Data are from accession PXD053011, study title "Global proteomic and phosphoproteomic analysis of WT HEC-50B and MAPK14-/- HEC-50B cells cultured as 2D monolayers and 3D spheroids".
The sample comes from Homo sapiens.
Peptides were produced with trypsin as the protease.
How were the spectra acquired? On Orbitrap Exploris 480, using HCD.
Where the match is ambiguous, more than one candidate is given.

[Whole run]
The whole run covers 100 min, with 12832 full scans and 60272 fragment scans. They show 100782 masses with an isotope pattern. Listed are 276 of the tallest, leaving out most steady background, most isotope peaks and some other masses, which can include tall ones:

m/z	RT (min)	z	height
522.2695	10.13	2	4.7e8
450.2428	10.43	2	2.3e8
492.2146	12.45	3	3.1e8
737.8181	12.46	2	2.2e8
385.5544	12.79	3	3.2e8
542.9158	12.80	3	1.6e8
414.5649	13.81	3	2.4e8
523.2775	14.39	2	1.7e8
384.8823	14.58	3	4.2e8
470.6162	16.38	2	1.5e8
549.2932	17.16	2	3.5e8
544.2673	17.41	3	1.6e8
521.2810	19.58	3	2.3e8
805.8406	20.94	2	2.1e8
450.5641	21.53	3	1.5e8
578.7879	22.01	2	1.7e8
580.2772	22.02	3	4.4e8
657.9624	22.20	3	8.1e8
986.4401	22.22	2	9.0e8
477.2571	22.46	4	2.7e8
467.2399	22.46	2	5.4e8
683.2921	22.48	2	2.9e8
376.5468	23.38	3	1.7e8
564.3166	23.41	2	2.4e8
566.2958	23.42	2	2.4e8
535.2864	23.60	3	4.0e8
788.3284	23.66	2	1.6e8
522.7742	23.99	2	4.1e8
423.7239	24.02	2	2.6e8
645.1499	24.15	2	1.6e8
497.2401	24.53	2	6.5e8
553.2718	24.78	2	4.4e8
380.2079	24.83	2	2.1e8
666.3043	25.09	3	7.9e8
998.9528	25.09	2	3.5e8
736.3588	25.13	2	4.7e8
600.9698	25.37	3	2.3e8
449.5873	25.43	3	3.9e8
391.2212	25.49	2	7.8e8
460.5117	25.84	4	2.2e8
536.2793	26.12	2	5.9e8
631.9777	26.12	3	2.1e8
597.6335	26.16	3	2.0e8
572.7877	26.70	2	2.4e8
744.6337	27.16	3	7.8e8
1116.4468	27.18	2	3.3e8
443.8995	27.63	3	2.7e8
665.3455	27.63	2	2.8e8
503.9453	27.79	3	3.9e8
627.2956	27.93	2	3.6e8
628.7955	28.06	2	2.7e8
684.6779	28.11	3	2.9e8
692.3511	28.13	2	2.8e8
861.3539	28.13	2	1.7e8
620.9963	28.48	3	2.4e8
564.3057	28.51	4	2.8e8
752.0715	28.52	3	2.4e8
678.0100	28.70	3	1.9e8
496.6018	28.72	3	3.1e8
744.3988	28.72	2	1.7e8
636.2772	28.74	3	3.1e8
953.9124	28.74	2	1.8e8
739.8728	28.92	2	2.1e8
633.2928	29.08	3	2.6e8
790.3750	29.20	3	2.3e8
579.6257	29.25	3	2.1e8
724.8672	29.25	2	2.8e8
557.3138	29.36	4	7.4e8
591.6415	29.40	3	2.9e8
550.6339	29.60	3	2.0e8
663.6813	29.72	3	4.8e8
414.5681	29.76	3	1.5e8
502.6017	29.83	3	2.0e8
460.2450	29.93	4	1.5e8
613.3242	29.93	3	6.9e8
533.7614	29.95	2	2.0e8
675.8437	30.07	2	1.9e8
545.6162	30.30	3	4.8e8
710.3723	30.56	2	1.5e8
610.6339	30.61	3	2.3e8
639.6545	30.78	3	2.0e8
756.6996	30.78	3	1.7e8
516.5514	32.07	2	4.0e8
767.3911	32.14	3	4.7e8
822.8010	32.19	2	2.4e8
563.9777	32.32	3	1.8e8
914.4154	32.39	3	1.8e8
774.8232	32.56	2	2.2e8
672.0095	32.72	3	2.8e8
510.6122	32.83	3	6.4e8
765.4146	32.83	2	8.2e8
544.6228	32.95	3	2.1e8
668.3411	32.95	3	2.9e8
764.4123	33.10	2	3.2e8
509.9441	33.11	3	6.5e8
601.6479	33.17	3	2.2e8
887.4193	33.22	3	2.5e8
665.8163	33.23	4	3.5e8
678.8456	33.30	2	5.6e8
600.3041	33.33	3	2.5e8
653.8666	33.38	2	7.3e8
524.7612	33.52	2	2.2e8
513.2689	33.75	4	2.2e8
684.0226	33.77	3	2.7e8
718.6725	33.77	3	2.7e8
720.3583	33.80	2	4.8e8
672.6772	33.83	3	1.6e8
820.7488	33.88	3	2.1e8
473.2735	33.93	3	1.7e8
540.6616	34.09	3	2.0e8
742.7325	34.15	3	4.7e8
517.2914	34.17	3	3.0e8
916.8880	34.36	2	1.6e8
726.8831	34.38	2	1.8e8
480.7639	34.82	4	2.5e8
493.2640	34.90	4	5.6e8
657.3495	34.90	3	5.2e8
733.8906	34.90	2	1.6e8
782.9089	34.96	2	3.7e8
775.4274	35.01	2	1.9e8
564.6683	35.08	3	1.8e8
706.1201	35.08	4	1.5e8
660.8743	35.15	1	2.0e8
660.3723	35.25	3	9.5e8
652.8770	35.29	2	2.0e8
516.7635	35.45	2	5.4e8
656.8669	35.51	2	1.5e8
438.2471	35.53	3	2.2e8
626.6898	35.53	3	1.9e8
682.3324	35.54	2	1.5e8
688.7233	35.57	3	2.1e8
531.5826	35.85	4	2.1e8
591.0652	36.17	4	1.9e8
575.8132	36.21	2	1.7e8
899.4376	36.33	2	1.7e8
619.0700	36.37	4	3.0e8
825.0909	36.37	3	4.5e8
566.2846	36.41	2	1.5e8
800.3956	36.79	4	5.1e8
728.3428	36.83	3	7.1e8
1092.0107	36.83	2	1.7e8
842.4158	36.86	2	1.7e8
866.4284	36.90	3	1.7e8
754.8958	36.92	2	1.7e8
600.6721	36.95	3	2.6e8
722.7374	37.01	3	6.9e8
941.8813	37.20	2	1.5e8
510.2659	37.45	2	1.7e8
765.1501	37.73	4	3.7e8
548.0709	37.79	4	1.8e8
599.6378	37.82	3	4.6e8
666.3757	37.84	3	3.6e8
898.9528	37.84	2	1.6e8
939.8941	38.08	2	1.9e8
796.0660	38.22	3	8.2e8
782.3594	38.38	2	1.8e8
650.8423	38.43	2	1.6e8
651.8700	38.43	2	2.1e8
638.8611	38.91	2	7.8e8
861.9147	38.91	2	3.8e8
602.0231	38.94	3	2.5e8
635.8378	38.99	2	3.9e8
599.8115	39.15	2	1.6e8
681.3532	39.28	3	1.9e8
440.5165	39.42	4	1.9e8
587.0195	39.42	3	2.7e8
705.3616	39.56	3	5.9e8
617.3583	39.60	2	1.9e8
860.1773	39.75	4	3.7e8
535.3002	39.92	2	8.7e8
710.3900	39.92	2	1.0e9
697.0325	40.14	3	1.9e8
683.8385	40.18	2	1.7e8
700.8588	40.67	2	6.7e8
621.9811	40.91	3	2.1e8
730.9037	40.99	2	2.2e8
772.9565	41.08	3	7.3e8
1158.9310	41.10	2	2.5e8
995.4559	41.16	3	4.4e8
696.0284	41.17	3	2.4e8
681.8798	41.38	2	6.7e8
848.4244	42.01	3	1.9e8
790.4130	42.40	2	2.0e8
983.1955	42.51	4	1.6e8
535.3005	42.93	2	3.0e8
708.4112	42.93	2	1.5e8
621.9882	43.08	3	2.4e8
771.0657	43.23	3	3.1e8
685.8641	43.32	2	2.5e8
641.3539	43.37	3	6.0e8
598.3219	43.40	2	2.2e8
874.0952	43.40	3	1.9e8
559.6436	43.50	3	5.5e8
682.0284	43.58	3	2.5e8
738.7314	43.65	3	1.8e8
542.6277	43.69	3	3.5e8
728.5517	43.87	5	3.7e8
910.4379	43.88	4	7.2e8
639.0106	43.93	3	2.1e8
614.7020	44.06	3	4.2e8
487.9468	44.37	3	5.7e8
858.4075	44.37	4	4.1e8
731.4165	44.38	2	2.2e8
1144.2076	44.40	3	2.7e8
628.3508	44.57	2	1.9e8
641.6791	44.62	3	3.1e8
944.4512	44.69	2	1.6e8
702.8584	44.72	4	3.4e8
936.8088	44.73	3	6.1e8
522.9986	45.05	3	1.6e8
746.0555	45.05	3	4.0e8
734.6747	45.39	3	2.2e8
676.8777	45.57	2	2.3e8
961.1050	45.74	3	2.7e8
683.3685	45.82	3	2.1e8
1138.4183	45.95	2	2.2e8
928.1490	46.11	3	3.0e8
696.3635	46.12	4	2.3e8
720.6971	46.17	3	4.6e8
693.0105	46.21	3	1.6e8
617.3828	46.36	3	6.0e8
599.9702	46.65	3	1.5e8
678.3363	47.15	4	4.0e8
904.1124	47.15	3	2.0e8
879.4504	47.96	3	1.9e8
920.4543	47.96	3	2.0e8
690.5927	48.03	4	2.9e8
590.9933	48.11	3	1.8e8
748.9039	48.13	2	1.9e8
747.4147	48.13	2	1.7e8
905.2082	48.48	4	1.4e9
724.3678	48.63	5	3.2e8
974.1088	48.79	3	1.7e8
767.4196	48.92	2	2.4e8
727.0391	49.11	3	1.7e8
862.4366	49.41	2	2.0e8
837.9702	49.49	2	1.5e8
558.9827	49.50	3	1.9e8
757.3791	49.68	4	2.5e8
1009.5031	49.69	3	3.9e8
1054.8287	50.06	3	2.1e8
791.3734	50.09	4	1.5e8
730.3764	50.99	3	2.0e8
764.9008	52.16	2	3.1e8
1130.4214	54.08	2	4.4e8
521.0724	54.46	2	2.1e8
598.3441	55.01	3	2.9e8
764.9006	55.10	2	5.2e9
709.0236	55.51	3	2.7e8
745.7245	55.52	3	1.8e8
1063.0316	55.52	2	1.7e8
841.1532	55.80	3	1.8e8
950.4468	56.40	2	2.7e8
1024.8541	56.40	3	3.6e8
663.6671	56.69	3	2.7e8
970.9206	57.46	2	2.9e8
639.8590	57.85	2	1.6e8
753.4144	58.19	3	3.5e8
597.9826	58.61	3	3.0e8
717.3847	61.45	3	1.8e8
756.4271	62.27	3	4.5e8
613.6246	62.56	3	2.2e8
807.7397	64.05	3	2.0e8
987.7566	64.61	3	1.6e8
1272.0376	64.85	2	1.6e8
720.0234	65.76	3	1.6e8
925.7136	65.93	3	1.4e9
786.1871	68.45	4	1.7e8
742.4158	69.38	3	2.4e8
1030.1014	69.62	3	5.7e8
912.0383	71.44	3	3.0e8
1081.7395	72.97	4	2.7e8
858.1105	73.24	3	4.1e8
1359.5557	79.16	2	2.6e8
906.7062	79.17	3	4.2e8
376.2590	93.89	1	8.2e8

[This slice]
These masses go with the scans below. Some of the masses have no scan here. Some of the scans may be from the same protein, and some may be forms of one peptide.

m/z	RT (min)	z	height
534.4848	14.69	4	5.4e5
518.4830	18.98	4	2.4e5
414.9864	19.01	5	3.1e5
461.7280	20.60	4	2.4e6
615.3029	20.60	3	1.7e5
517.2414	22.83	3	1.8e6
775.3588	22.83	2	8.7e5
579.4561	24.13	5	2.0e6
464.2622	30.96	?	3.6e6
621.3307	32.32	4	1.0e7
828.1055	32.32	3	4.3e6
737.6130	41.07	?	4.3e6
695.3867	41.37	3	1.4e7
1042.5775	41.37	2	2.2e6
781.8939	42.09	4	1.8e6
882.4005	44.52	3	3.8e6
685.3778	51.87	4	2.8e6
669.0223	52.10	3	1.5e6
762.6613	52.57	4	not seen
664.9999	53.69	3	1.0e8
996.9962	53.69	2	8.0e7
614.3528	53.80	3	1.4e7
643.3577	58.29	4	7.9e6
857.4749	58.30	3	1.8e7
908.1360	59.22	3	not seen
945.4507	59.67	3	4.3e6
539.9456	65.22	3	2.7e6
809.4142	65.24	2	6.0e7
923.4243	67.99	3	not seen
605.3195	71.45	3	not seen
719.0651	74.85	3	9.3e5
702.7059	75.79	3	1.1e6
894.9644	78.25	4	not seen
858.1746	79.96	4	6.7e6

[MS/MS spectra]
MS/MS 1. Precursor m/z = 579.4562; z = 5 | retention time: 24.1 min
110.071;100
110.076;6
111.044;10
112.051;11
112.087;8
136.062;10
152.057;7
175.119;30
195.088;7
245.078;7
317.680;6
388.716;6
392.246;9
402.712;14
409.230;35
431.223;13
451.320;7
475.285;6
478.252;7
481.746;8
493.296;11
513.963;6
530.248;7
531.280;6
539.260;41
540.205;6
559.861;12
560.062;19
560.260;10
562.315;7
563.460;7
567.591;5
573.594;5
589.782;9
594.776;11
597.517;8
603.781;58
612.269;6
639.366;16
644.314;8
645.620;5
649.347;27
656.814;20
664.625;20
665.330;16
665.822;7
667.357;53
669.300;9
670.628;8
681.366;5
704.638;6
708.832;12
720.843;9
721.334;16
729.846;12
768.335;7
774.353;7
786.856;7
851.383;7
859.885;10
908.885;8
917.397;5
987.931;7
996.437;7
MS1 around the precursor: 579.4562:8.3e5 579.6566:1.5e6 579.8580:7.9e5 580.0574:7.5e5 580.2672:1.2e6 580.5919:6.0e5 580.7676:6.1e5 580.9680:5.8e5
Leading candidate: [TMTpro]-STSSHGTDEMESSSYRDRS[Phospho]PHR, fairly high
Fragment assignments:
110.071  H immonium
112.087  R-NH3 immonium
175.119  y1
195.088  int(HG)
245.078  int(DE)
317.680  y5-H3PO4++
392.246  b1
402.712  b5++
409.230  y3
431.223  b6++
475.285  b2-H2O
478.252  y4-H3PO4
481.746  b7++
493.296  b2
539.260  b8++
559.861  precursor-H3PO4^5
560.062  precursor-H3PO4^5 isotope
560.260  precursor-H3PO4^5 2nd isotope
562.315  b3-H2O
594.776  b9-H2O++
603.781  b9++
639.366  a4
649.347  b4-H2O
665.330  y11-H3PO4++
667.357  b4
669.300  b10++
729.846  y12-H3PO4++
768.335  b12-H2O++
859.885  y14-H3PO4++
917.397  y15-H3PO4++
996.437  y17-H3PO4++

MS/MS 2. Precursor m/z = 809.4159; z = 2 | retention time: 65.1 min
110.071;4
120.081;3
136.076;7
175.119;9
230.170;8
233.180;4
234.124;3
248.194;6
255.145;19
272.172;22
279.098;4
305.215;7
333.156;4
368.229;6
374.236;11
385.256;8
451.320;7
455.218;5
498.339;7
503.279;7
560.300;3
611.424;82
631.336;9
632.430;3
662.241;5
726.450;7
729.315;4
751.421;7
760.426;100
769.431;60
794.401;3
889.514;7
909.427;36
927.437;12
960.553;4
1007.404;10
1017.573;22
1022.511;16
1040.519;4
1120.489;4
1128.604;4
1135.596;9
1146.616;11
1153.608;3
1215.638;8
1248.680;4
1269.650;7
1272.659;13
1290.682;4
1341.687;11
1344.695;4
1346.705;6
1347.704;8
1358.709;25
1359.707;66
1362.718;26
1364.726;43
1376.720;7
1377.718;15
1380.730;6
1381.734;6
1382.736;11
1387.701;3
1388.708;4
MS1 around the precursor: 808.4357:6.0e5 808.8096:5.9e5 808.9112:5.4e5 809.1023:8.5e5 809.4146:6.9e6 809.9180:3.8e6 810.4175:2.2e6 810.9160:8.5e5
Leading candidate: [TMTpro]-S[Phospho]EGAYDIILPR, high
Fragment assignments:
136.076  Y immonium
175.119  y1
255.145  y2-NH3
272.172  y2
279.098  int(YD)
305.215  cleaved tag
368.229  y3-NH3
385.256  y3
498.339  y4
503.279  b2-H3PO4
560.300  b3-H3PO4
611.424  y5
631.336  b4-H3PO4
726.450  y6
729.315  b4
760.426  precursor-H3PO4++
794.401  b5-H3PO4
889.514  y7
909.427  b6-H3PO4
960.553  y8
1007.404  b6
1017.573  y9
1022.511  b7-H3PO4
1120.489  b7
1128.604  y10-H2O
1135.596  b8-H3PO4
1146.616  y10
1248.680  b9-H3PO4

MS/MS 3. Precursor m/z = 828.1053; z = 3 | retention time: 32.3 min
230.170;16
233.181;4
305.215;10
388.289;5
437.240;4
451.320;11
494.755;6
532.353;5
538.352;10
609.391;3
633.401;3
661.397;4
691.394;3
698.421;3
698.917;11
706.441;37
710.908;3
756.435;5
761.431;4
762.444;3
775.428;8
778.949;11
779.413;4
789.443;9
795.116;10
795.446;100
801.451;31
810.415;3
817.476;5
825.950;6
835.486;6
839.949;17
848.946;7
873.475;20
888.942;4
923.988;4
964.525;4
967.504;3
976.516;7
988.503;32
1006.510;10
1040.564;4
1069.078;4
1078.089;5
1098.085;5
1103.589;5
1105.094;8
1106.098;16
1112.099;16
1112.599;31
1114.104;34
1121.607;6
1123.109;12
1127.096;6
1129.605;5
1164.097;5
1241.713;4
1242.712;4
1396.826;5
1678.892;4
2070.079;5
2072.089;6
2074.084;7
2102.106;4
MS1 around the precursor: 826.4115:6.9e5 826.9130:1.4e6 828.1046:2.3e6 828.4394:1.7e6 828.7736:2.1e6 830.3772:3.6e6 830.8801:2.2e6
Leading candidate: [TMTpro]-AREET[Phospho]DK[TMTpro]EEPASK[TMTpro], high
Fragment assignments:
305.215  cleaved tag
437.240  b5-H3PO4++
451.320  y1
494.755  b6-H3PO4++
532.353  b2
538.352  y2
609.391  y3
633.401  a3
661.397  b3
691.394  int(K[TMTpro]EE)
698.917  y7++
706.441  y4
710.908  b7-H3PO4++
756.435  y8++
775.428  b8-H3PO4++
795.446  precursor-H3PO4+++
817.476  y5-H2O
835.486  y5
839.949  b9-H3PO4++
873.475  b5-H3PO4
888.942  b9++
923.988  b11-H3PO4++
964.525  y6
967.504  b12-H3PO4++
988.503  b6-H3PO4
1396.826  y7
1678.892  b9-H3PO4

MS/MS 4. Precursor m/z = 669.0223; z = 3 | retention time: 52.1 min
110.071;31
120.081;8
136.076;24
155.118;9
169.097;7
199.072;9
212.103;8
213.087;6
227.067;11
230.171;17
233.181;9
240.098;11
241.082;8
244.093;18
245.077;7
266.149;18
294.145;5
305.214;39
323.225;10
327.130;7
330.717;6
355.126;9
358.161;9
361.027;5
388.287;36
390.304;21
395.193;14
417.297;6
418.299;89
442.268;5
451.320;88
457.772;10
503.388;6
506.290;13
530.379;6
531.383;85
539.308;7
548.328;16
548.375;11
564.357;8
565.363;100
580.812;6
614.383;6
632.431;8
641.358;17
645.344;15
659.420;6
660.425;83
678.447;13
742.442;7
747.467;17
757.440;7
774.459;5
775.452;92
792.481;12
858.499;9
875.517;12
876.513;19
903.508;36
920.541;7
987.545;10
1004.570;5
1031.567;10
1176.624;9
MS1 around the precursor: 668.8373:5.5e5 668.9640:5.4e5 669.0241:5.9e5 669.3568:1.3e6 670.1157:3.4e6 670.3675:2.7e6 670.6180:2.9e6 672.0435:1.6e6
Leading candidate: [TMTpro]-IIEDQQES[Phospho]LNK[TMTpro], high
Fragment assignments:
227.067  int(ED-H2O)
244.093  int(DQ)
245.077  int(ED)
305.214  cleaved tag
358.161  int(IED)
390.304  a1
418.299  b1
451.320  y1
503.388  a2
531.383  b2
565.363  y2
632.431  a3
660.425  b3
678.447  y3
747.467  y4-H3PO4
757.440  b4-H2O
775.452  b4
875.517  a5
876.513  y5-H3PO4
903.508  b5
1004.570  y6-H3PO4
1031.567  b6

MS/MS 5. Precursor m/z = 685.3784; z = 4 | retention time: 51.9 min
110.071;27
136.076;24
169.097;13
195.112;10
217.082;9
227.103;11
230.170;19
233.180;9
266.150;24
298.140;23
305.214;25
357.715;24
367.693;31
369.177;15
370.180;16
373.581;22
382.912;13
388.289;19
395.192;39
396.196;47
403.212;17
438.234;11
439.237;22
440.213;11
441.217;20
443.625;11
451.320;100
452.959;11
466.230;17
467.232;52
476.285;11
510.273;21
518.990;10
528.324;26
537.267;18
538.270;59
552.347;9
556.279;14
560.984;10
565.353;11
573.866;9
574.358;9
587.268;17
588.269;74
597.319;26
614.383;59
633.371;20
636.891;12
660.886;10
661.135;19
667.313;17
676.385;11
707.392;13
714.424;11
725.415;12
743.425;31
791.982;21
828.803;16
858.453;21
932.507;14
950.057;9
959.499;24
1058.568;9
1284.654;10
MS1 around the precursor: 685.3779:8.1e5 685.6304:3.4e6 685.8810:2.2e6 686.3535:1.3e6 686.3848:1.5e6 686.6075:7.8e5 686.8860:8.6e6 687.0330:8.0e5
Leading candidate: [TMTpro]-RSPS[Phospho]K[TMTpro]PLPEVTDEYK[TMTpro], medium / [TMTpro]-RS[Phospho]PSK[TMTpro]PLPEVTDEYK[TMTpro], very low
The peaks do not settle the modification site.
Fragment assignments (top candidate):
136.076  Y immonium
305.214  cleaved tag
357.715  b4-H3PO4++
451.320  y1
560.984  b9+++
573.866  b5-H3PO4++
614.383  y2
660.886  precursor-H3PO4++++
661.135  precursor-H3PO4++++ isotope
714.424  b4-H3PO4
725.415  y3-H2O
743.425  y3
791.982  b9-H3PO4++
858.453  y4
932.507  b11-NH3++
959.499  y5
1058.568  y6
1284.654  y8

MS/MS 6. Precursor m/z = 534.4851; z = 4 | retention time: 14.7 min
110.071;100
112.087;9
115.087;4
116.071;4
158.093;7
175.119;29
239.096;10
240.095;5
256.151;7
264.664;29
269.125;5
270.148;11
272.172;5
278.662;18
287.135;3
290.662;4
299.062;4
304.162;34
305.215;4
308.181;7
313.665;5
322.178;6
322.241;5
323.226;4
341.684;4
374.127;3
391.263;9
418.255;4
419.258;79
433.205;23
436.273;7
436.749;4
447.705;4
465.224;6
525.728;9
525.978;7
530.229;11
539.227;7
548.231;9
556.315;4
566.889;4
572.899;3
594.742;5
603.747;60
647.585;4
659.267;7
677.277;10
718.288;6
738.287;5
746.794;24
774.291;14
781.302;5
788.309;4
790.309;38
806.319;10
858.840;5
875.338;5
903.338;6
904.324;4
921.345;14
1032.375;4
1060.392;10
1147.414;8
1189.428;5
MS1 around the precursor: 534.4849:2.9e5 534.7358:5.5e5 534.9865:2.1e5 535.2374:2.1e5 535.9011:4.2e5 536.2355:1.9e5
Leading candidate: [TMTpro]-NHSGNDERDEEDEER, high
Fragment assignments:
110.071  H immonium
112.087  R-NH3 immonium
158.093  y1-NH3
175.119  y1
270.148  b2-NH3++
278.662  b2++
287.135  y2-NH3
304.162  y2
305.215  cleaved tag
313.665  b3-NH3++
322.178  b3++
341.684  b4-H2O++
391.263  a1
419.258  b1
433.205  y3
465.224  b6++
530.229  precursor-NH3++++
539.227  y8++
548.231  y4
556.315  b2
572.899  y14+++
594.742  y9-H2O++
603.747  y9++
659.267  y5-H2O
677.277  y5
718.288  y11++
738.287  y12-NH3++
746.794  y12++
781.302  y13-H2O++
788.309  y6-H2O
790.309  y13++
806.319  y6
858.840  y14++
903.338  y7-H2O
904.324  y7-NH3
921.345  y7

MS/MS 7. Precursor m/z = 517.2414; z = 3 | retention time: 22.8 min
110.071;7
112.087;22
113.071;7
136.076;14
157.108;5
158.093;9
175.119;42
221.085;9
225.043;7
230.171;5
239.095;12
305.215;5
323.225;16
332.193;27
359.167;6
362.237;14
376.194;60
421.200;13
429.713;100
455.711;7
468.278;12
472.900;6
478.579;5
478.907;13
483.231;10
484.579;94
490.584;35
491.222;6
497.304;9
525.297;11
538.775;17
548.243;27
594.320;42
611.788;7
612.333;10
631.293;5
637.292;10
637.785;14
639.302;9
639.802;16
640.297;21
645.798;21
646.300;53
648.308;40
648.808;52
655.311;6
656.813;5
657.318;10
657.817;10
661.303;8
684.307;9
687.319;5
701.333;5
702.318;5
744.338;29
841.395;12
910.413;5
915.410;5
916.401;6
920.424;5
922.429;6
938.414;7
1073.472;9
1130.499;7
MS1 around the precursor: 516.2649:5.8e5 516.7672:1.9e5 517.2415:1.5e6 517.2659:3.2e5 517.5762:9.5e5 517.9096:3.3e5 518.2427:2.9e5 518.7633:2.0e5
Leading candidate: [TMTpro]-GYS[Phospho]PGRGDSNR, high
Fragment assignments:
112.087  R-NH3 immonium
136.076  Y immonium
157.108  y1-H2O
158.093  y1-NH3
175.119  y1
305.215  cleaved tag
359.167  y3-NH3
362.237  b1
376.194  y3
421.200  y8-NH3++
429.713  y8++
483.231  int(PGRGD)
484.579  precursor-H3PO4+++
491.222  y4
497.304  a2
525.297  b2
538.775  b8-H3PO4++
548.243  y5
594.320  b3-H3PO4
687.319  y6-NH3
744.338  y7-NH3
841.395  y8-NH3

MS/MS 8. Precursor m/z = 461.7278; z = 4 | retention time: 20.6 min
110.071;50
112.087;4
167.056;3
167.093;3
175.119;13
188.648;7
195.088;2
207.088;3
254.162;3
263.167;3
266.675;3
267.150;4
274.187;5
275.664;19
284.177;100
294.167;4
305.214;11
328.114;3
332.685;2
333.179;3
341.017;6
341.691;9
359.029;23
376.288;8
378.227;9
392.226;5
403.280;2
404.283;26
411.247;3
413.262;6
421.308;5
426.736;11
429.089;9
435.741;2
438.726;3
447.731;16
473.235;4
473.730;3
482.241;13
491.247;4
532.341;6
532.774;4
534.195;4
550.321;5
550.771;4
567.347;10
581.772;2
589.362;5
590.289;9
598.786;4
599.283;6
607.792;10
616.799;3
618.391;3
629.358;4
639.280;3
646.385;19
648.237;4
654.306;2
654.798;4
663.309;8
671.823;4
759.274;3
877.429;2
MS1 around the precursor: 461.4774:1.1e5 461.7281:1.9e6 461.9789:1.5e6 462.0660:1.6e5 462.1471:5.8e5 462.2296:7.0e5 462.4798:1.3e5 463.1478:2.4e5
Leading candidate: [TMTpro]-VQGGHS[Phospho]PDDHRVR, high
Fragment assignments:
110.071  H immonium
112.087  R-NH3 immonium
167.093  int(GH-CO)
175.119  y1
195.088  int(GH)
274.187  y2
275.664  y4-NH3++
284.177  y4++
294.167  int(HR)
305.214  cleaved tag
328.114  int(PDD)
332.685  y5-H2O++
333.179  y5-NH3++
341.691  y5++
376.288  a1
392.226  b5++
404.283  b1
413.262  y3-NH3
426.736  b6-H3PO4++
438.726  y7-H2O++
447.731  y7++
482.241  y8-H3PO4++
532.341  b2
532.774  b8-H3PO4++
550.321  y4-NH3
550.771  y9-H3PO4++
567.347  y4
589.362  b3
590.289  b9-H3PO4++
607.792  y11-H3PO4++
618.391  a4
629.358  b4-NH3
639.280  b9++
646.385  b4
671.823  y12-H3PO4++
877.429  y7-NH3

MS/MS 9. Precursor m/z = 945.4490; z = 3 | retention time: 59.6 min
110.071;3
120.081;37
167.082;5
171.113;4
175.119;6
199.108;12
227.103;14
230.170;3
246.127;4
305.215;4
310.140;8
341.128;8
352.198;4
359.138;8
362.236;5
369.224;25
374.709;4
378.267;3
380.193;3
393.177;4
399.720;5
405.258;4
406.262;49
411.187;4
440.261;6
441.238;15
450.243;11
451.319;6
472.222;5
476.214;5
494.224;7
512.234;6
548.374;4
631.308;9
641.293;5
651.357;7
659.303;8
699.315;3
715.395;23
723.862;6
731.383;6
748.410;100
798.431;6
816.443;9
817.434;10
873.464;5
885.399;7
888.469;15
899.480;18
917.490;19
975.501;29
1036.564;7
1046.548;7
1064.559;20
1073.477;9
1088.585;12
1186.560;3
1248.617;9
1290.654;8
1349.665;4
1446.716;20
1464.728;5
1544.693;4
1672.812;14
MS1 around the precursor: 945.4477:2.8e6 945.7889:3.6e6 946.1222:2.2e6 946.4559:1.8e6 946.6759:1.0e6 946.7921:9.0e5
Leading candidate: [TMTpro]-TPPDTTFPEPTC[Carbamidomethyl]LSAS[Phospho]PPNAPPR, high
Fragment assignments:
120.081  F immonium
171.113  int(PT-CO)
175.119  y1
199.108  int(PT)
227.103  int(PE)
305.215  cleaved tag
310.140  int(PPD)
341.128  int(PTC[Carbamidomethyl]-H2O)
352.198  y3-NH3
359.138  int(PTC[Carbamidomethyl])
369.224  y3
374.709  y7++
378.267  a1
380.193  int(PPNA)
406.262  b1
411.187  int(PPDT)
440.261  y4
472.222  int(PTC[Carbamidomethyl]L)
512.234  int(PPDTT)
651.357  y6
659.303  int(PPDTTF)
715.395  b4
723.862  y14-H3PO4++
731.383  y7-NH3
748.410  y7
798.431  b5-H2O
816.443  b5
817.434  y8-H3PO4
888.469  y9-H3PO4
899.480  b6-H2O
917.490  b6
975.501  y10-H3PO4
1036.564  a7
1046.548  b7-H2O
1064.559  b7
1073.477  y10
1088.585  y11-H3PO4
1186.560  y11
1248.617  y12-H3PO4
1290.654  b9
1349.665  y13-H3PO4
1446.716  y14-H3PO4
1544.693  y14
1672.812  y16-H3PO4

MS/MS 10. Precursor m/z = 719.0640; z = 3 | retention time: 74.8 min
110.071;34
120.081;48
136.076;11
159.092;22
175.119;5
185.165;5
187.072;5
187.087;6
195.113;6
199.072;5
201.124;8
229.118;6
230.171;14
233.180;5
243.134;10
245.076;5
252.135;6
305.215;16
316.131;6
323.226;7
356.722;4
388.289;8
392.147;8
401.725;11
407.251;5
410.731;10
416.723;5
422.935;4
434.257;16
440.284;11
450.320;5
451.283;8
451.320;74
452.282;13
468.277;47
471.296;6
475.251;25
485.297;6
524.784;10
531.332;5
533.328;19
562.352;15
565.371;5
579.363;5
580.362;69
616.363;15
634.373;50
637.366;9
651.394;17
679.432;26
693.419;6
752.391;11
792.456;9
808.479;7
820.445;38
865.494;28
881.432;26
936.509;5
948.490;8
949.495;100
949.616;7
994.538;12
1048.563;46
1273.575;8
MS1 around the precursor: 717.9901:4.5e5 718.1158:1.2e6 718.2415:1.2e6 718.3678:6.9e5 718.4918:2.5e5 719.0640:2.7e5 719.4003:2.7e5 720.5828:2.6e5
Leading candidate: [TMTpro]-EVTWEVLEGEVEK[TMTpro], high
Fragment assignments:
159.092  W immonium
187.072  int(EG)
201.124  int(VT)
229.118  int(EV)
243.134  int(LE)
305.215  cleaved tag
316.131  int(WE)
434.257  b1
451.320  y1
533.328  b2
562.352  y2-H2O
580.362  y2
616.363  b3-H2O
634.373  b3
679.432  y3
792.456  a4
808.479  y4
820.445  b4
865.494  y5
949.495  b5
994.538  y6
1048.563  b6

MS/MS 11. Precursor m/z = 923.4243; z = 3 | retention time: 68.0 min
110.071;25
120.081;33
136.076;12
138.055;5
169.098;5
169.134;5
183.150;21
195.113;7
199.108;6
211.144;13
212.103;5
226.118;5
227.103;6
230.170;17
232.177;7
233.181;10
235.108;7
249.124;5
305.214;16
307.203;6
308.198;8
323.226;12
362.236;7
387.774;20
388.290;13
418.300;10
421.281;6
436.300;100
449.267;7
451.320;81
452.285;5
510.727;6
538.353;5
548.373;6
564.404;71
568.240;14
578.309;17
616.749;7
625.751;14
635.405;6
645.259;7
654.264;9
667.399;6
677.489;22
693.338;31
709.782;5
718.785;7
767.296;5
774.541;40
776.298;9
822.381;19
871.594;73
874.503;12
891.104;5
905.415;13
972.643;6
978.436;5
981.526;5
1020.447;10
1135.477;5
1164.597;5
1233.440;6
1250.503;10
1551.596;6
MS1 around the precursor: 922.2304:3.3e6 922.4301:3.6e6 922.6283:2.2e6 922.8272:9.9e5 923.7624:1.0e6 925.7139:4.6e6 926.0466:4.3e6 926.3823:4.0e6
Leading candidate: [TMTpro]-GSEDET[Phospho]DDDGEDFTPPILK[TMTpro], high
Fragment assignments:
120.081  F immonium
183.150  int(PI-CO)
195.113  int(PP)
199.108  int(TP)
211.144  int(PI)
249.124  int(FT)
305.214  cleaved tag
308.198  int(PPI)
362.236  b1
387.774  y4++
421.281  int(PPIL)
436.300  y5++
449.267  b2
451.320  y1
564.404  y2
578.309  b3
677.489  y3
693.338  b4
774.541  y4
822.381  b5
871.594  y5
905.415  b6-H3PO4
972.643  y6
1020.447  b7-H3PO4
1135.477  b8-H3PO4
1233.440  b8
1250.503  b9-H3PO4
1551.596  b12-H3PO4

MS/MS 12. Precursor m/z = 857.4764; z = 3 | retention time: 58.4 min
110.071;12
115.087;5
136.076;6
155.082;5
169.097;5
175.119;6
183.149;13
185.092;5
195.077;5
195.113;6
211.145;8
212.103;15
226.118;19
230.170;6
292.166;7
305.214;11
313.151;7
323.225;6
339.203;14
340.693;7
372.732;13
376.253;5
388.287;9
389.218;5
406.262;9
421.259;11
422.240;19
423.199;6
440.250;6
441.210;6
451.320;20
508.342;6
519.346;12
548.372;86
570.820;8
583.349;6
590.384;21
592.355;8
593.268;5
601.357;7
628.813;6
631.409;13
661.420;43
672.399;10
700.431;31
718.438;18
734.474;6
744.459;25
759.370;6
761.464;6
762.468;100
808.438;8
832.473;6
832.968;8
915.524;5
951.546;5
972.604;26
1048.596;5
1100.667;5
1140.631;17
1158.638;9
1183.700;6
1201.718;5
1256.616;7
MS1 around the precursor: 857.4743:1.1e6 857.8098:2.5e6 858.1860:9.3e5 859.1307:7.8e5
Leading candidate: [TMTpro]-TIAATPIQTLPQSQST[Phospho]PK[TMTpro], fairly high
Fragment assignments:
183.149  int(PI-CO)
211.145  int(PI)
226.118  int(PQ)
305.214  cleaved tag
313.151  int(PQS)
339.203  int(PIQ)
406.262  b1
440.250  int(TPIQ)
441.210  int(PQSQ)
451.320  y1
519.346  b2
548.372  y2
590.384  b3
628.813  y8++
631.409  y3-H3PO4
661.420  b4
718.438  y4-H3PO4
734.474  a5
744.459  b5-H2O
762.468  b5
972.604  b7
1100.667  b8
1158.638  y8-H3PO4
1183.700  b9-H2O
1201.718  b9
1256.616  y8

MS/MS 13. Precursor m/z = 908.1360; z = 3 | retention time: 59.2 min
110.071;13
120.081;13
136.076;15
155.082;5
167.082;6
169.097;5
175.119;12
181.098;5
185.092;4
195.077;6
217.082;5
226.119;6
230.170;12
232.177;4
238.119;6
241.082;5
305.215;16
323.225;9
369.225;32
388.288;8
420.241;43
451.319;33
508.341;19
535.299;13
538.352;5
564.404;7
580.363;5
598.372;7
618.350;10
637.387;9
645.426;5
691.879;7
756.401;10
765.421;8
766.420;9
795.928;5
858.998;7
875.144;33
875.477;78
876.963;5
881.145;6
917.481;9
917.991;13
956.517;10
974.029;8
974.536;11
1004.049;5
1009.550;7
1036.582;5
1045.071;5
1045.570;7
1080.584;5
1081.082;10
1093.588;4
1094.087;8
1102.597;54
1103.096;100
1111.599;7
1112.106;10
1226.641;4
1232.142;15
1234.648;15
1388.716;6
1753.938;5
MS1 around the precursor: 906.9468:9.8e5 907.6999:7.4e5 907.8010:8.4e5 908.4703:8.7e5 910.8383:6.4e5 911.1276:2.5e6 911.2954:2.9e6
Leading candidate: [TMTpro]-DPTPRPPGLPEEATALAAPS[Phospho]PPR picked at isotope +1, high
Fragment assignments:
175.119  y1
305.215  cleaved tag
369.225  y3
420.241  b1
535.299  y5-H3PO4
618.350  b3
795.928  b12++
875.144  precursor-H3PO4+++
875.477  precursor-H3PO4+++ isotope
876.963  y18-H3PO4++
917.481  b15++
917.991  b15++ isotope
974.029  b16++
974.536  b16++ isotope
1009.550  b17++
1045.071  b18++
1045.570  b18++ isotope
1093.588  b19++
1094.087  b19++ isotope
1102.597  y22-H3PO4++
1103.096  y22-H3PO4++ isotope
1388.716  y14-H3PO4

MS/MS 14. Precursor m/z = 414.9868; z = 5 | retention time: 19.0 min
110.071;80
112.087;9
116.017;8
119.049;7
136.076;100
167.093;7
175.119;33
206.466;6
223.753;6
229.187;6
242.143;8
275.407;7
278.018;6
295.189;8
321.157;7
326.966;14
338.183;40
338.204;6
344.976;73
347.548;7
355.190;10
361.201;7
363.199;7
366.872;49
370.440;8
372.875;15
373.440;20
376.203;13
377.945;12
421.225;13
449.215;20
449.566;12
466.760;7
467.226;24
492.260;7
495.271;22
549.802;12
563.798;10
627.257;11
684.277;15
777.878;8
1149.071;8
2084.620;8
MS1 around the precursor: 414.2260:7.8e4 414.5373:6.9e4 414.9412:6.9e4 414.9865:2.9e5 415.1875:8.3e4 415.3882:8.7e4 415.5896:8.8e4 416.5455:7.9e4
Leading candidate: [TMTpro]-QRHS[Phospho]HGHYGC[Carbamidomethyl]EYR, high
Fragment assignments:
110.071  H immonium
112.087  R-NH3 immonium
136.076  Y immonium
175.119  y1
295.189  b2++
321.157  y2-NH3
338.183  y2
449.215  y3-H2O
466.760  b5-H3PO4++
467.226  y3
495.271  b6-H3PO4++
563.798  b7-H3PO4++
627.257  y4
684.277  y5

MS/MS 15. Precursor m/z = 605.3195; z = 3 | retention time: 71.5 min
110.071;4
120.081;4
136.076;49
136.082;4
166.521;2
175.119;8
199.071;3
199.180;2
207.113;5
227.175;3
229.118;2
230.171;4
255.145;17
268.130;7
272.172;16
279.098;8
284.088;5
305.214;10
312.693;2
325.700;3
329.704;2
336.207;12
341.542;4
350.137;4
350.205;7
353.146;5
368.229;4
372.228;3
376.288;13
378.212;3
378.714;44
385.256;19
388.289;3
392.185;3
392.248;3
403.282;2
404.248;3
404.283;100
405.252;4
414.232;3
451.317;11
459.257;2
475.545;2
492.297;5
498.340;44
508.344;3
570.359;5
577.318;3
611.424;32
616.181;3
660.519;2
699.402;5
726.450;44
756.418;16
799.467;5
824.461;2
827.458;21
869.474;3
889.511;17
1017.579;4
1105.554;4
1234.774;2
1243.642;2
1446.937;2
Compared with scan 2, the neutral mass is about 196.12 Da heavier. Recurring here: that scan's y1, y2, y3, y4, y5, y6, y7 and y9.
Leading candidate: [TMTpro]-VPS[Phospho]EGAYDIILPR, high
Fragment assignments:
136.076  Y immonium
175.119  y1
199.180  int(II-CO)
227.175  int(II)
229.118  int(DI)
255.145  y2-NH3
272.172  y2
279.098  int(YD)
305.214  cleaved tag
350.137  int(AYD)
368.229  y3-NH3
376.288  a1
385.256  y3
404.283  b1
498.340  y4
570.359  b3-H3PO4
611.424  y5
699.402  b4-H3PO4
726.450  y6
756.418  b5-H3PO4
827.458  b6-H3PO4
889.511  y7
1017.579  y9
1105.554  b8-H3PO4

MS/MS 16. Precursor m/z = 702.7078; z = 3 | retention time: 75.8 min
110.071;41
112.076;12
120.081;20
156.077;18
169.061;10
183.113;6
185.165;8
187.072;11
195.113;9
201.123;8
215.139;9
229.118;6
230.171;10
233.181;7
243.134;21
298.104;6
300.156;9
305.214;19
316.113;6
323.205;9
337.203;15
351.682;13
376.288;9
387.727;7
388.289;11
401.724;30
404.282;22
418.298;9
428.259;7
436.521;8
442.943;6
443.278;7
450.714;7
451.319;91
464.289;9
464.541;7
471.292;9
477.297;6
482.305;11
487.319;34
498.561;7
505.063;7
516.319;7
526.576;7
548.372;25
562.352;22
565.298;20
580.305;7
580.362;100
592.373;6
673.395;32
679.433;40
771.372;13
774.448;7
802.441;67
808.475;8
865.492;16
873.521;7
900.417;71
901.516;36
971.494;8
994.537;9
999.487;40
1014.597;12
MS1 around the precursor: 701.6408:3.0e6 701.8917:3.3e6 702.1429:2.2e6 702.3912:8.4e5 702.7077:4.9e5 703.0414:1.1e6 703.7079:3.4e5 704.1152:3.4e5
Against scan 10, the neutral mass is about 49.07 Da lighter. Recurring here: that scan's y1, y2, y3, y4, y5 and y6. Moved by the same mass: scan 10's b4 to 771.372 (b3 here), b5 to 900.417 (b4 here), b6 to 999.487 (b5 here).
Leading candidate: [TMTpro]-VT[Phospho]WEVLEGEVEK[TMTpro], high
Fragment assignments:
169.061  int(EG-H2O)
187.072  int(EG)
201.123  int(EV-CO)
215.139  int(LE-CO)
229.118  int(EV)
243.134  int(LE)
298.104  int(EGE-H2O)
300.156  int(LEG)
305.214  cleaved tag
316.113  int(EGE)
376.288  a1
404.282  b1
451.319  y1
487.319  b2-H3PO4
562.352  y2-H2O
580.362  y2
673.395  b3-H3PO4
679.433  y3
771.372  b3
802.441  b4-H3PO4
808.475  y4
865.492  y5
900.417  b4
901.516  b5-H3PO4
971.494  a5
994.537  y6
999.487  b5
1014.597  b6-H3PO4

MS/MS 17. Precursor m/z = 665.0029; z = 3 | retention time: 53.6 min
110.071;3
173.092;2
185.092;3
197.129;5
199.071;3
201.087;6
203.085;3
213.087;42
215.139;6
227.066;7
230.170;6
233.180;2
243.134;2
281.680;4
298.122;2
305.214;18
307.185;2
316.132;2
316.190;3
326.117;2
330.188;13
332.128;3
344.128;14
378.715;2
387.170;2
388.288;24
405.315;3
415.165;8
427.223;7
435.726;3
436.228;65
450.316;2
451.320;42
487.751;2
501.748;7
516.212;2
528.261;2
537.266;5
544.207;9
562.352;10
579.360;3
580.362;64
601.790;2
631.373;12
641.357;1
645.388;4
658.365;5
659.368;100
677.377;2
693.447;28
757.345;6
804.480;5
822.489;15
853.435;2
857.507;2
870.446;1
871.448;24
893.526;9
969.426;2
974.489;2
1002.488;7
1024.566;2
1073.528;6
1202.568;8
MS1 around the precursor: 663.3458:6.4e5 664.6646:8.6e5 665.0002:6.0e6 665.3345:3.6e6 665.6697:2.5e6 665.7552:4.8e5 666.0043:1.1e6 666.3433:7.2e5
Leading candidate: [Acetyl]-S[Phospho]DK[TMTpro]PDMAEIEK[TMTpro], high
Fragment assignments:
173.092  int(AE-CO)
185.092  int(PD-CO)
201.087  int(AE)
203.085  int(MA)
213.087  int(PD)
215.139  int(EI-CO)
227.066  b2-H3PO4
243.134  int(EI)
281.680  y2-H2O++
305.214  cleaved tag
330.188  b3-H3PO4++
332.128  int(MAE)
344.128  int(PDM)
378.715  b4-H3PO4++
415.165  int(PDMA)
436.228  b5-H3PO4++
451.320  y1
501.748  b6-H3PO4++
537.266  b7-H3PO4++
544.207  int(PDMAE)
562.352  y2-H2O
580.362  y2
601.790  b8-H3PO4++
645.388  int(DK[TMTpro]P)
659.368  b3-H3PO4
693.447  y3
757.345  b3
804.480  y4-H2O
822.489  y4
871.448  b5-H3PO4
893.526  y5
969.426  b5
1002.488  b6-H3PO4
1024.566  y6
1073.528  b7-H3PO4
1202.568  b8-H3PO4

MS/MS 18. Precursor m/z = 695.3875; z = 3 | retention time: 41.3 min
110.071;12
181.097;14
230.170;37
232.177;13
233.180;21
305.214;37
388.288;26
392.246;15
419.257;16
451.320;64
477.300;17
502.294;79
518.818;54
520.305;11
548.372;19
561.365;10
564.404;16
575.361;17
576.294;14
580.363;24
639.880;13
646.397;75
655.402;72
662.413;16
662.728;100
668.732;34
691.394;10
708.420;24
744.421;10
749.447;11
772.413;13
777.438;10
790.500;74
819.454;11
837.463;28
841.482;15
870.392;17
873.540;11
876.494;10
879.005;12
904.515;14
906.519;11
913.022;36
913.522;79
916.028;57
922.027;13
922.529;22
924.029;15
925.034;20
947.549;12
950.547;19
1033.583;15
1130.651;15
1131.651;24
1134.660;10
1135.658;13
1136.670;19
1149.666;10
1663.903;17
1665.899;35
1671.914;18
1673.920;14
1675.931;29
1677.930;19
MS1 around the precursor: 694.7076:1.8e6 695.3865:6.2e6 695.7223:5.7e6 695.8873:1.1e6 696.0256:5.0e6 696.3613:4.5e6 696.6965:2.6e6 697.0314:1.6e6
Leading candidate: [TMTpro]-SK[TMTpro]ET[Phospho]IEQEK[TMTpro], high
Fragment assignments:
305.214  cleaved tag
392.246  b1
451.320  y1
477.300  b3++
518.818  b4-H3PO4++
575.361  b5-H3PO4++
580.363  y2
639.880  b6-H3PO4++
662.728  precursor-H3PO4+++
691.394  y3-NH3
708.420  y3
819.454  y4-H2O
837.463  y4
950.547  y5
1033.583  y6-H3PO4

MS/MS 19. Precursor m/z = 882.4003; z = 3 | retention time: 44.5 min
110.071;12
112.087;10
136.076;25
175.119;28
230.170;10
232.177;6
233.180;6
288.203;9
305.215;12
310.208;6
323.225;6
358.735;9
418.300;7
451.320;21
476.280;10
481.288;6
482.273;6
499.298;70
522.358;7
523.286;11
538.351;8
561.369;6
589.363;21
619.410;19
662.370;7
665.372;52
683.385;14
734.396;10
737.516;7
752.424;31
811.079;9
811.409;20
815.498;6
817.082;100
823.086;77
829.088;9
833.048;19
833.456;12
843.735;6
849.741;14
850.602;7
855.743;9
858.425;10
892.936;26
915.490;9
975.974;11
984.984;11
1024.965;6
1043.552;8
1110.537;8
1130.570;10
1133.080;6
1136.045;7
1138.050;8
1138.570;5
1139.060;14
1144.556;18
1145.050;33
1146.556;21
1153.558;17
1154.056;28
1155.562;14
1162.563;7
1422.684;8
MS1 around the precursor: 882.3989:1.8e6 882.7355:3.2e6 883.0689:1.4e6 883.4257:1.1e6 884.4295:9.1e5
Leading candidate: [TMTpro]-GNIYYQSYEHRS[Phospho]PS[Phospho]PNIR, high
Fragment assignments:
110.071  H immonium
112.087  R-NH3 immonium
136.076  Y immonium
175.119  y1
288.203  y2
305.215  cleaved tag
476.280  b2
481.288  y4-H2O
482.273  y4-NH3
499.298  y4
561.369  a3
589.363  b3
665.372  y6-H3PO4
752.424  b4
849.741  precursor-H3PO4+++
858.425  b11++
892.936  b12-H3PO4++
915.490  b5
1024.965  b14-H3PO4++
1043.552  b6
1130.570  b7
1422.684  b9

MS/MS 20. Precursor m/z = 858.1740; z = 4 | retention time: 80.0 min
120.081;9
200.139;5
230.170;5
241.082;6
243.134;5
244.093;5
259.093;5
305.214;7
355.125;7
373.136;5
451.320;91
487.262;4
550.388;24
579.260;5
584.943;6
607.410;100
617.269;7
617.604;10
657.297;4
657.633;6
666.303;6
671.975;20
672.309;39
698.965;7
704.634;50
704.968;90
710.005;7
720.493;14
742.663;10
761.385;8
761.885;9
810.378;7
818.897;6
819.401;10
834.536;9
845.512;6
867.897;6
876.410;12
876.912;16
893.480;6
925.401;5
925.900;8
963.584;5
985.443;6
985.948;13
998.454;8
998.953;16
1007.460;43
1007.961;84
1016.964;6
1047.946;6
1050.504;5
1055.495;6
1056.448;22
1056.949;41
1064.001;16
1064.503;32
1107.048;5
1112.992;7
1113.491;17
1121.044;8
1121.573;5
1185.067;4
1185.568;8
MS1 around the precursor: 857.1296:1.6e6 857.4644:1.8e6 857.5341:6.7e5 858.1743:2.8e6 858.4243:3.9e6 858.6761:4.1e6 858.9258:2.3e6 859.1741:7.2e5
Leading candidate: [TMTpro]-RTS[Phospho]FDDRLEDDDFDLIEENLGVK[TMTpro], medium / [TMTpro]-RT[Phospho]SFDDRLEDDDFDLIEENLGVK[TMTpro], very low
The peaks do not settle the modification site.
Fragment assignments (top candidate):
120.081  F immonium
241.082  int(EE-H2O)
243.134  int(LE)
244.093  int(EN)
259.093  int(EE)
305.214  cleaved tag
355.125  int(EEN-H2O)
373.136  int(EEN)
451.320  y1
550.388  y2
607.410  y3
617.269  b12+++
617.604  b12+++ isotope
704.634  b14+++
704.968  b14+++ isotope
720.493  y4
761.385  b10-H3PO4++
761.885  b10-H3PO4++ isotope
810.378  b10++
818.897  b11-H3PO4++
819.401  b11-H3PO4++ isotope
834.536  y5
876.410  b12-H3PO4++
876.912  b12-H3PO4++ isotope
893.480  b5-H3PO4
925.401  b12++
925.900  b12++ isotope
963.584  y6
1007.460  b14-H3PO4++
1007.961  b14-H3PO4++ isotope
1056.448  b14++
1056.949  b14++ isotope
1064.001  b15-H3PO4++
1064.503  b15-H3PO4++ isotope
1112.992  b15++
1113.491  b15++ isotope
1185.067  b17-H3PO4++
1185.568  b17-H3PO4++ isotope

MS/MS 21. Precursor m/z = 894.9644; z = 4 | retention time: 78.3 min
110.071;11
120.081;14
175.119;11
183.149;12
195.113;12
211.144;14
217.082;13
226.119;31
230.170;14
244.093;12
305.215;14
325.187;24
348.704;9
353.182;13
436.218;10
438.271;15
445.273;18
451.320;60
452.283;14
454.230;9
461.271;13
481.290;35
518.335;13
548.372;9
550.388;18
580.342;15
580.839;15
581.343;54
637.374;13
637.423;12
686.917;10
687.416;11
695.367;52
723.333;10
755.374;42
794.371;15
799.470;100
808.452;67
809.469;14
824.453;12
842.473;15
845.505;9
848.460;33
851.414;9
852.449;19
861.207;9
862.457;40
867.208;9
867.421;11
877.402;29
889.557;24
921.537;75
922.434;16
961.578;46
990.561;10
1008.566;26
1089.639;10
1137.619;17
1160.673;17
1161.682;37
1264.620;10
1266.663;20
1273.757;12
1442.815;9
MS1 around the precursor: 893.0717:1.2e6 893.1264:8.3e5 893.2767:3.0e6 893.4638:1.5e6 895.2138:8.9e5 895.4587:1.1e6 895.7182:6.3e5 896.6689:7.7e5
Leading candidate: [TMTpro]-FQDLLSEENESTALPQVLAQPS[Phospho]TSRK[TMTpro], low / [TMTpro]-FQDLLSEENESTALPQVLAQPSTS[Phospho]RK[TMTpro], very low / [TMTpro]-FQDLLSEENESTALPQVLAQPST[Phospho]SRK[TMTpro], very low
The peaks do not settle the modification site.
Fragment assignments (top candidate):
120.081  F immonium
183.149  int(LP-CO)
211.144  int(LP)
217.082  int(SE)
226.119  int(PQ)
244.093  int(QD)
305.215  cleaved tag
325.187  int(PQV)
438.271  int(LPQV)
451.320  y1
452.283  b1
481.290  y6-H3PO4++
580.342  b2
580.839  y8-H3PO4++
686.917  y10-H3PO4++
687.416  y10-H3PO4++ isotope
695.367  b3
799.470  y12-H3PO4++
808.452  b4
848.460  y12++
921.537  b5
961.578  y6-H3PO4
990.561  b6-H2O
1008.566  b6
1089.639  y7-H3PO4
1137.619  b7
1160.673  y8-H3PO4
1266.663  b8
1273.757  y9-H3PO4

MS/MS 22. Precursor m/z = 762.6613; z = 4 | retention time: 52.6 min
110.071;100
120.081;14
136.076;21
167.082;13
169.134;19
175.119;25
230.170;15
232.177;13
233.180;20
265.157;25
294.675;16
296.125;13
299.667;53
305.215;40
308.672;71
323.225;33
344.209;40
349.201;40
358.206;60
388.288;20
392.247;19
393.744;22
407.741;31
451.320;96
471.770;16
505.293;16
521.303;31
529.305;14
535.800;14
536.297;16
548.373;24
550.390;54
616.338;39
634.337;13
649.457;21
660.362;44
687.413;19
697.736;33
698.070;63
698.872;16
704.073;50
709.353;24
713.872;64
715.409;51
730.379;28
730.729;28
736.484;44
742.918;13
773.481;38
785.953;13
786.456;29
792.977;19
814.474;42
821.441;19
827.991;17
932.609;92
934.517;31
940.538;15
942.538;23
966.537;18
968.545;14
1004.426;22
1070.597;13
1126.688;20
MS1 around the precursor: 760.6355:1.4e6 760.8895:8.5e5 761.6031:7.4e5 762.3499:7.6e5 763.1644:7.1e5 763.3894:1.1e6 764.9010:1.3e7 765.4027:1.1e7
Leading candidate: [TMTpro]-SHSVVQQPES[Phospho]PVYVGHPVSVVK[TMTpro], high
Fragment assignments:
110.071  H immonium
136.076  Y immonium
265.157  b2++
299.667  b3-H2O++
305.215  cleaved tag
308.672  b3++
349.201  b4-H2O++
358.206  b4++
392.247  b1
407.741  b5++
451.320  y1
471.770  b6++
529.305  b2
535.800  b7++
536.297  b7++ isotope
550.390  y2
616.338  b3
649.457  y3
687.413  a4
715.409  b4
736.484  y4
792.977  y12++
814.474  b5
932.609  y6
940.538  y15-H3PO4++
942.538  b6
1070.597  b7
1126.688  y8

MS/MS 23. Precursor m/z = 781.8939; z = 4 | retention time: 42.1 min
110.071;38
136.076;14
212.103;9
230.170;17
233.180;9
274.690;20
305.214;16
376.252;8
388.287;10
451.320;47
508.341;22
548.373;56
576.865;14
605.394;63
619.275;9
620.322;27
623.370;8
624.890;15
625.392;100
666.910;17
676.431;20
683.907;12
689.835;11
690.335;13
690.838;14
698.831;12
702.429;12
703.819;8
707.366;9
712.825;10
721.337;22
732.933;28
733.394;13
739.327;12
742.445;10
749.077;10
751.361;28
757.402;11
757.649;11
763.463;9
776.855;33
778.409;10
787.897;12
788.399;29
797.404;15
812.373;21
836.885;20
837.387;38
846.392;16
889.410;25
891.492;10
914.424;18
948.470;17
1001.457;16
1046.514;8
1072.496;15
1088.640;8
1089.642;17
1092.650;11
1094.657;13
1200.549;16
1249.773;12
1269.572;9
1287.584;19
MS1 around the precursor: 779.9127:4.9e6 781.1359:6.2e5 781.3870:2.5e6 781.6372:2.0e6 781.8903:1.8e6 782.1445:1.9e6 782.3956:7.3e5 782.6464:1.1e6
Leading candidate: [TMTpro]-AEDMYSAQSHQAAT[Phospho]PPK[TMTpro]DGK[TMTpro], high
Fragment assignments:
110.071  H immonium
136.076  Y immonium
305.214  cleaved tag
376.252  b1
451.320  y1
508.341  y2
576.865  y5++
620.322  b3
623.370  y3
625.392  y6++
666.910  y7-H3PO4++
702.429  y8-H3PO4++
703.819  b10-H2O++
712.825  b10++
742.445  int(PPK[TMTpro]D)
751.361  b4
757.402  precursor-H3PO4++++
757.649  precursor-H3PO4++++ isotope
776.855  b11++
812.373  b12++
889.410  b14-H3PO4++
914.424  b5
1001.457  b6
1072.496  b7
1200.549  b8
1249.773  y6
1269.572  b9-H2O
1287.584  b9

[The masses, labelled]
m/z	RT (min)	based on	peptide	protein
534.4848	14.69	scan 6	[TMTpro]-NHSGNDERDEEDEER	PHF6
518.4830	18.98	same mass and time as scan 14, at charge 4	[TMTpro]-QRHS[Phospho]HGHYGC[Carbamidomethyl]EYR	BCLAF3
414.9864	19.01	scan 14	[TMTpro]-QRHS[Phospho]HGHYGC[Carbamidomethyl]EYR	BCLAF3
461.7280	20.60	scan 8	[TMTpro]-VQGGHS[Phospho]PDDHRVR	BCLAF3
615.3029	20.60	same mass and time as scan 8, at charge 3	[TMTpro]-VQGGHS[Phospho]PDDHRVR	BCLAF3
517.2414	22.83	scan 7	[TMTpro]-GYS[Phospho]PGRGDSNR	BCLAF3
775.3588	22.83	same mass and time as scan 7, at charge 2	[TMTpro]-GYS[Phospho]PGRGDSNR	BCLAF3
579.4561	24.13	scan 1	[TMTpro]-STSSHGTDEMESSSYRDRS[Phospho]PHR	PHF6
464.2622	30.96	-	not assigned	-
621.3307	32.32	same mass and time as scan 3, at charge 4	[TMTpro]-AREET[Phospho]DK[TMTpro]EEPASK[TMTpro]	SSB
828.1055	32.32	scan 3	[TMTpro]-AREET[Phospho]DK[TMTpro]EEPASK[TMTpro]	SSB
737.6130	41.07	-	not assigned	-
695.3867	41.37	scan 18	[TMTpro]-SK[TMTpro]ET[Phospho]IEQEK[TMTpro]	TMSB4X
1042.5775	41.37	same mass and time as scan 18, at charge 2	[TMTpro]-SK[TMTpro]ET[Phospho]IEQEK[TMTpro]	TMSB4X
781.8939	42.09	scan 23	[TMTpro]-AEDMYSAQSHQAAT[Phospho]PPK[TMTpro]DGK[TMTpro]	GPRC5C
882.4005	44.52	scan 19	[TMTpro]-GNIYYQSYEHRS[Phospho]PS[Phospho]PNIR	BCLAF3
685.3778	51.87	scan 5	[TMTpro]-RSPS[Phospho]K[TMTpro]PLPEVTDEYK[TMTpro] (site uncertain)	SSB
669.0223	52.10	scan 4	[TMTpro]-IIEDQQES[Phospho]LNK[TMTpro]	SSB
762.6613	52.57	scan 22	[TMTpro]-SHSVVQQPES[Phospho]PVYVGHPVSVVK[TMTpro]	E2F7
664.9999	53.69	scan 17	[Acetyl]-S[Phospho]DK[TMTpro]PDMAEIEK[TMTpro]	TMSB4X
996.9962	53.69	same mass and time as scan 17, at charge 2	[Acetyl]-S[Phospho]DK[TMTpro]PDMAEIEK[TMTpro]	TMSB4X
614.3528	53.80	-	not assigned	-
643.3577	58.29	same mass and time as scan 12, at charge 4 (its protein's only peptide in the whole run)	[TMTpro]-TIAATPIQTLPQSQST[Phospho]PK[TMTpro]	POU2F1 (rests on one peptide)
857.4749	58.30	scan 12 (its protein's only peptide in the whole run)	[TMTpro]-TIAATPIQTLPQSQST[Phospho]PK[TMTpro]	POU2F1 (rests on one peptide)
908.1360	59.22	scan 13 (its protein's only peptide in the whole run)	[TMTpro]-DPTPRPPGLPEEATALAAPS[Phospho]PPR picked at isotope +1	SCARF2 (rests on one peptide)
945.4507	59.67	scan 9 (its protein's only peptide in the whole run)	[TMTpro]-TPPDTTFPEPTC[Carbamidomethyl]LSAS[Phospho]PPNAPPR	ARHGAP10 (rests on one peptide)
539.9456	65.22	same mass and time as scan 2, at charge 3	[TMTpro]-S[Phospho]EGAYDIILPR	GPRC5C
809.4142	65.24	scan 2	[TMTpro]-S[Phospho]EGAYDIILPR	GPRC5C
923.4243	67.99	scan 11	[TMTpro]-GSEDET[Phospho]DDDGEDFTPPILK[TMTpro]	HNF1A
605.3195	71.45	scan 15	[TMTpro]-VPS[Phospho]EGAYDIILPR	GPRC5C
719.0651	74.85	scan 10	[TMTpro]-EVTWEVLEGEVEK[TMTpro]	SSB
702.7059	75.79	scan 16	[TMTpro]-VT[Phospho]WEVLEGEVEK[TMTpro]	SSB
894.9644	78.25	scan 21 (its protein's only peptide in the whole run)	[TMTpro]-FQDLLSEENESTALPQVLAQPS[Phospho]TSRK[TMTpro] (site uncertain)	CHEK2 (rests on one peptide)
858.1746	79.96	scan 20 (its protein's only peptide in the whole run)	[TMTpro]-RTS[Phospho]FDDRLEDDDFDLIEENLGVK[TMTpro] (site uncertain)	SUPT6H (rests on one peptide)

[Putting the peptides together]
- Scans 1 and 6: 2 peptides of PHD finger protein 6 (PHF6, Q8IWS0). These scans cover residues 181-202 and 328-342 of its 365 residues.
- Scans 2, 15 and 23: 3 peptides of G-protein coupled receptor family C group 5 member C (GPRC5C, Q9NQ84). These scans cover residues 381-393 and 410-429 of its 441 residues.
- Scans 3, 4, 5, 10 and 16: 5 peptides of Lupus La protein (SSB, P05455). These scans cover residues 91-105, 300-312, 318-328 and 385-397 of its 408 residues.
- Scans 7, 8, 14 and 19: 4 peptides of BCLAF1 and THRAP3 family member 3 (BCLAF3, A2AJT9). These scans cover residues 28-40, 67-84, 98-108 and 134-146 of its 711 residues.
- Scans 17 and 18: 2 peptides of Thymosin beta-4 (TMSB4X, P62328). These scans cover residues 2-12 and 31-39 of its 44 residues.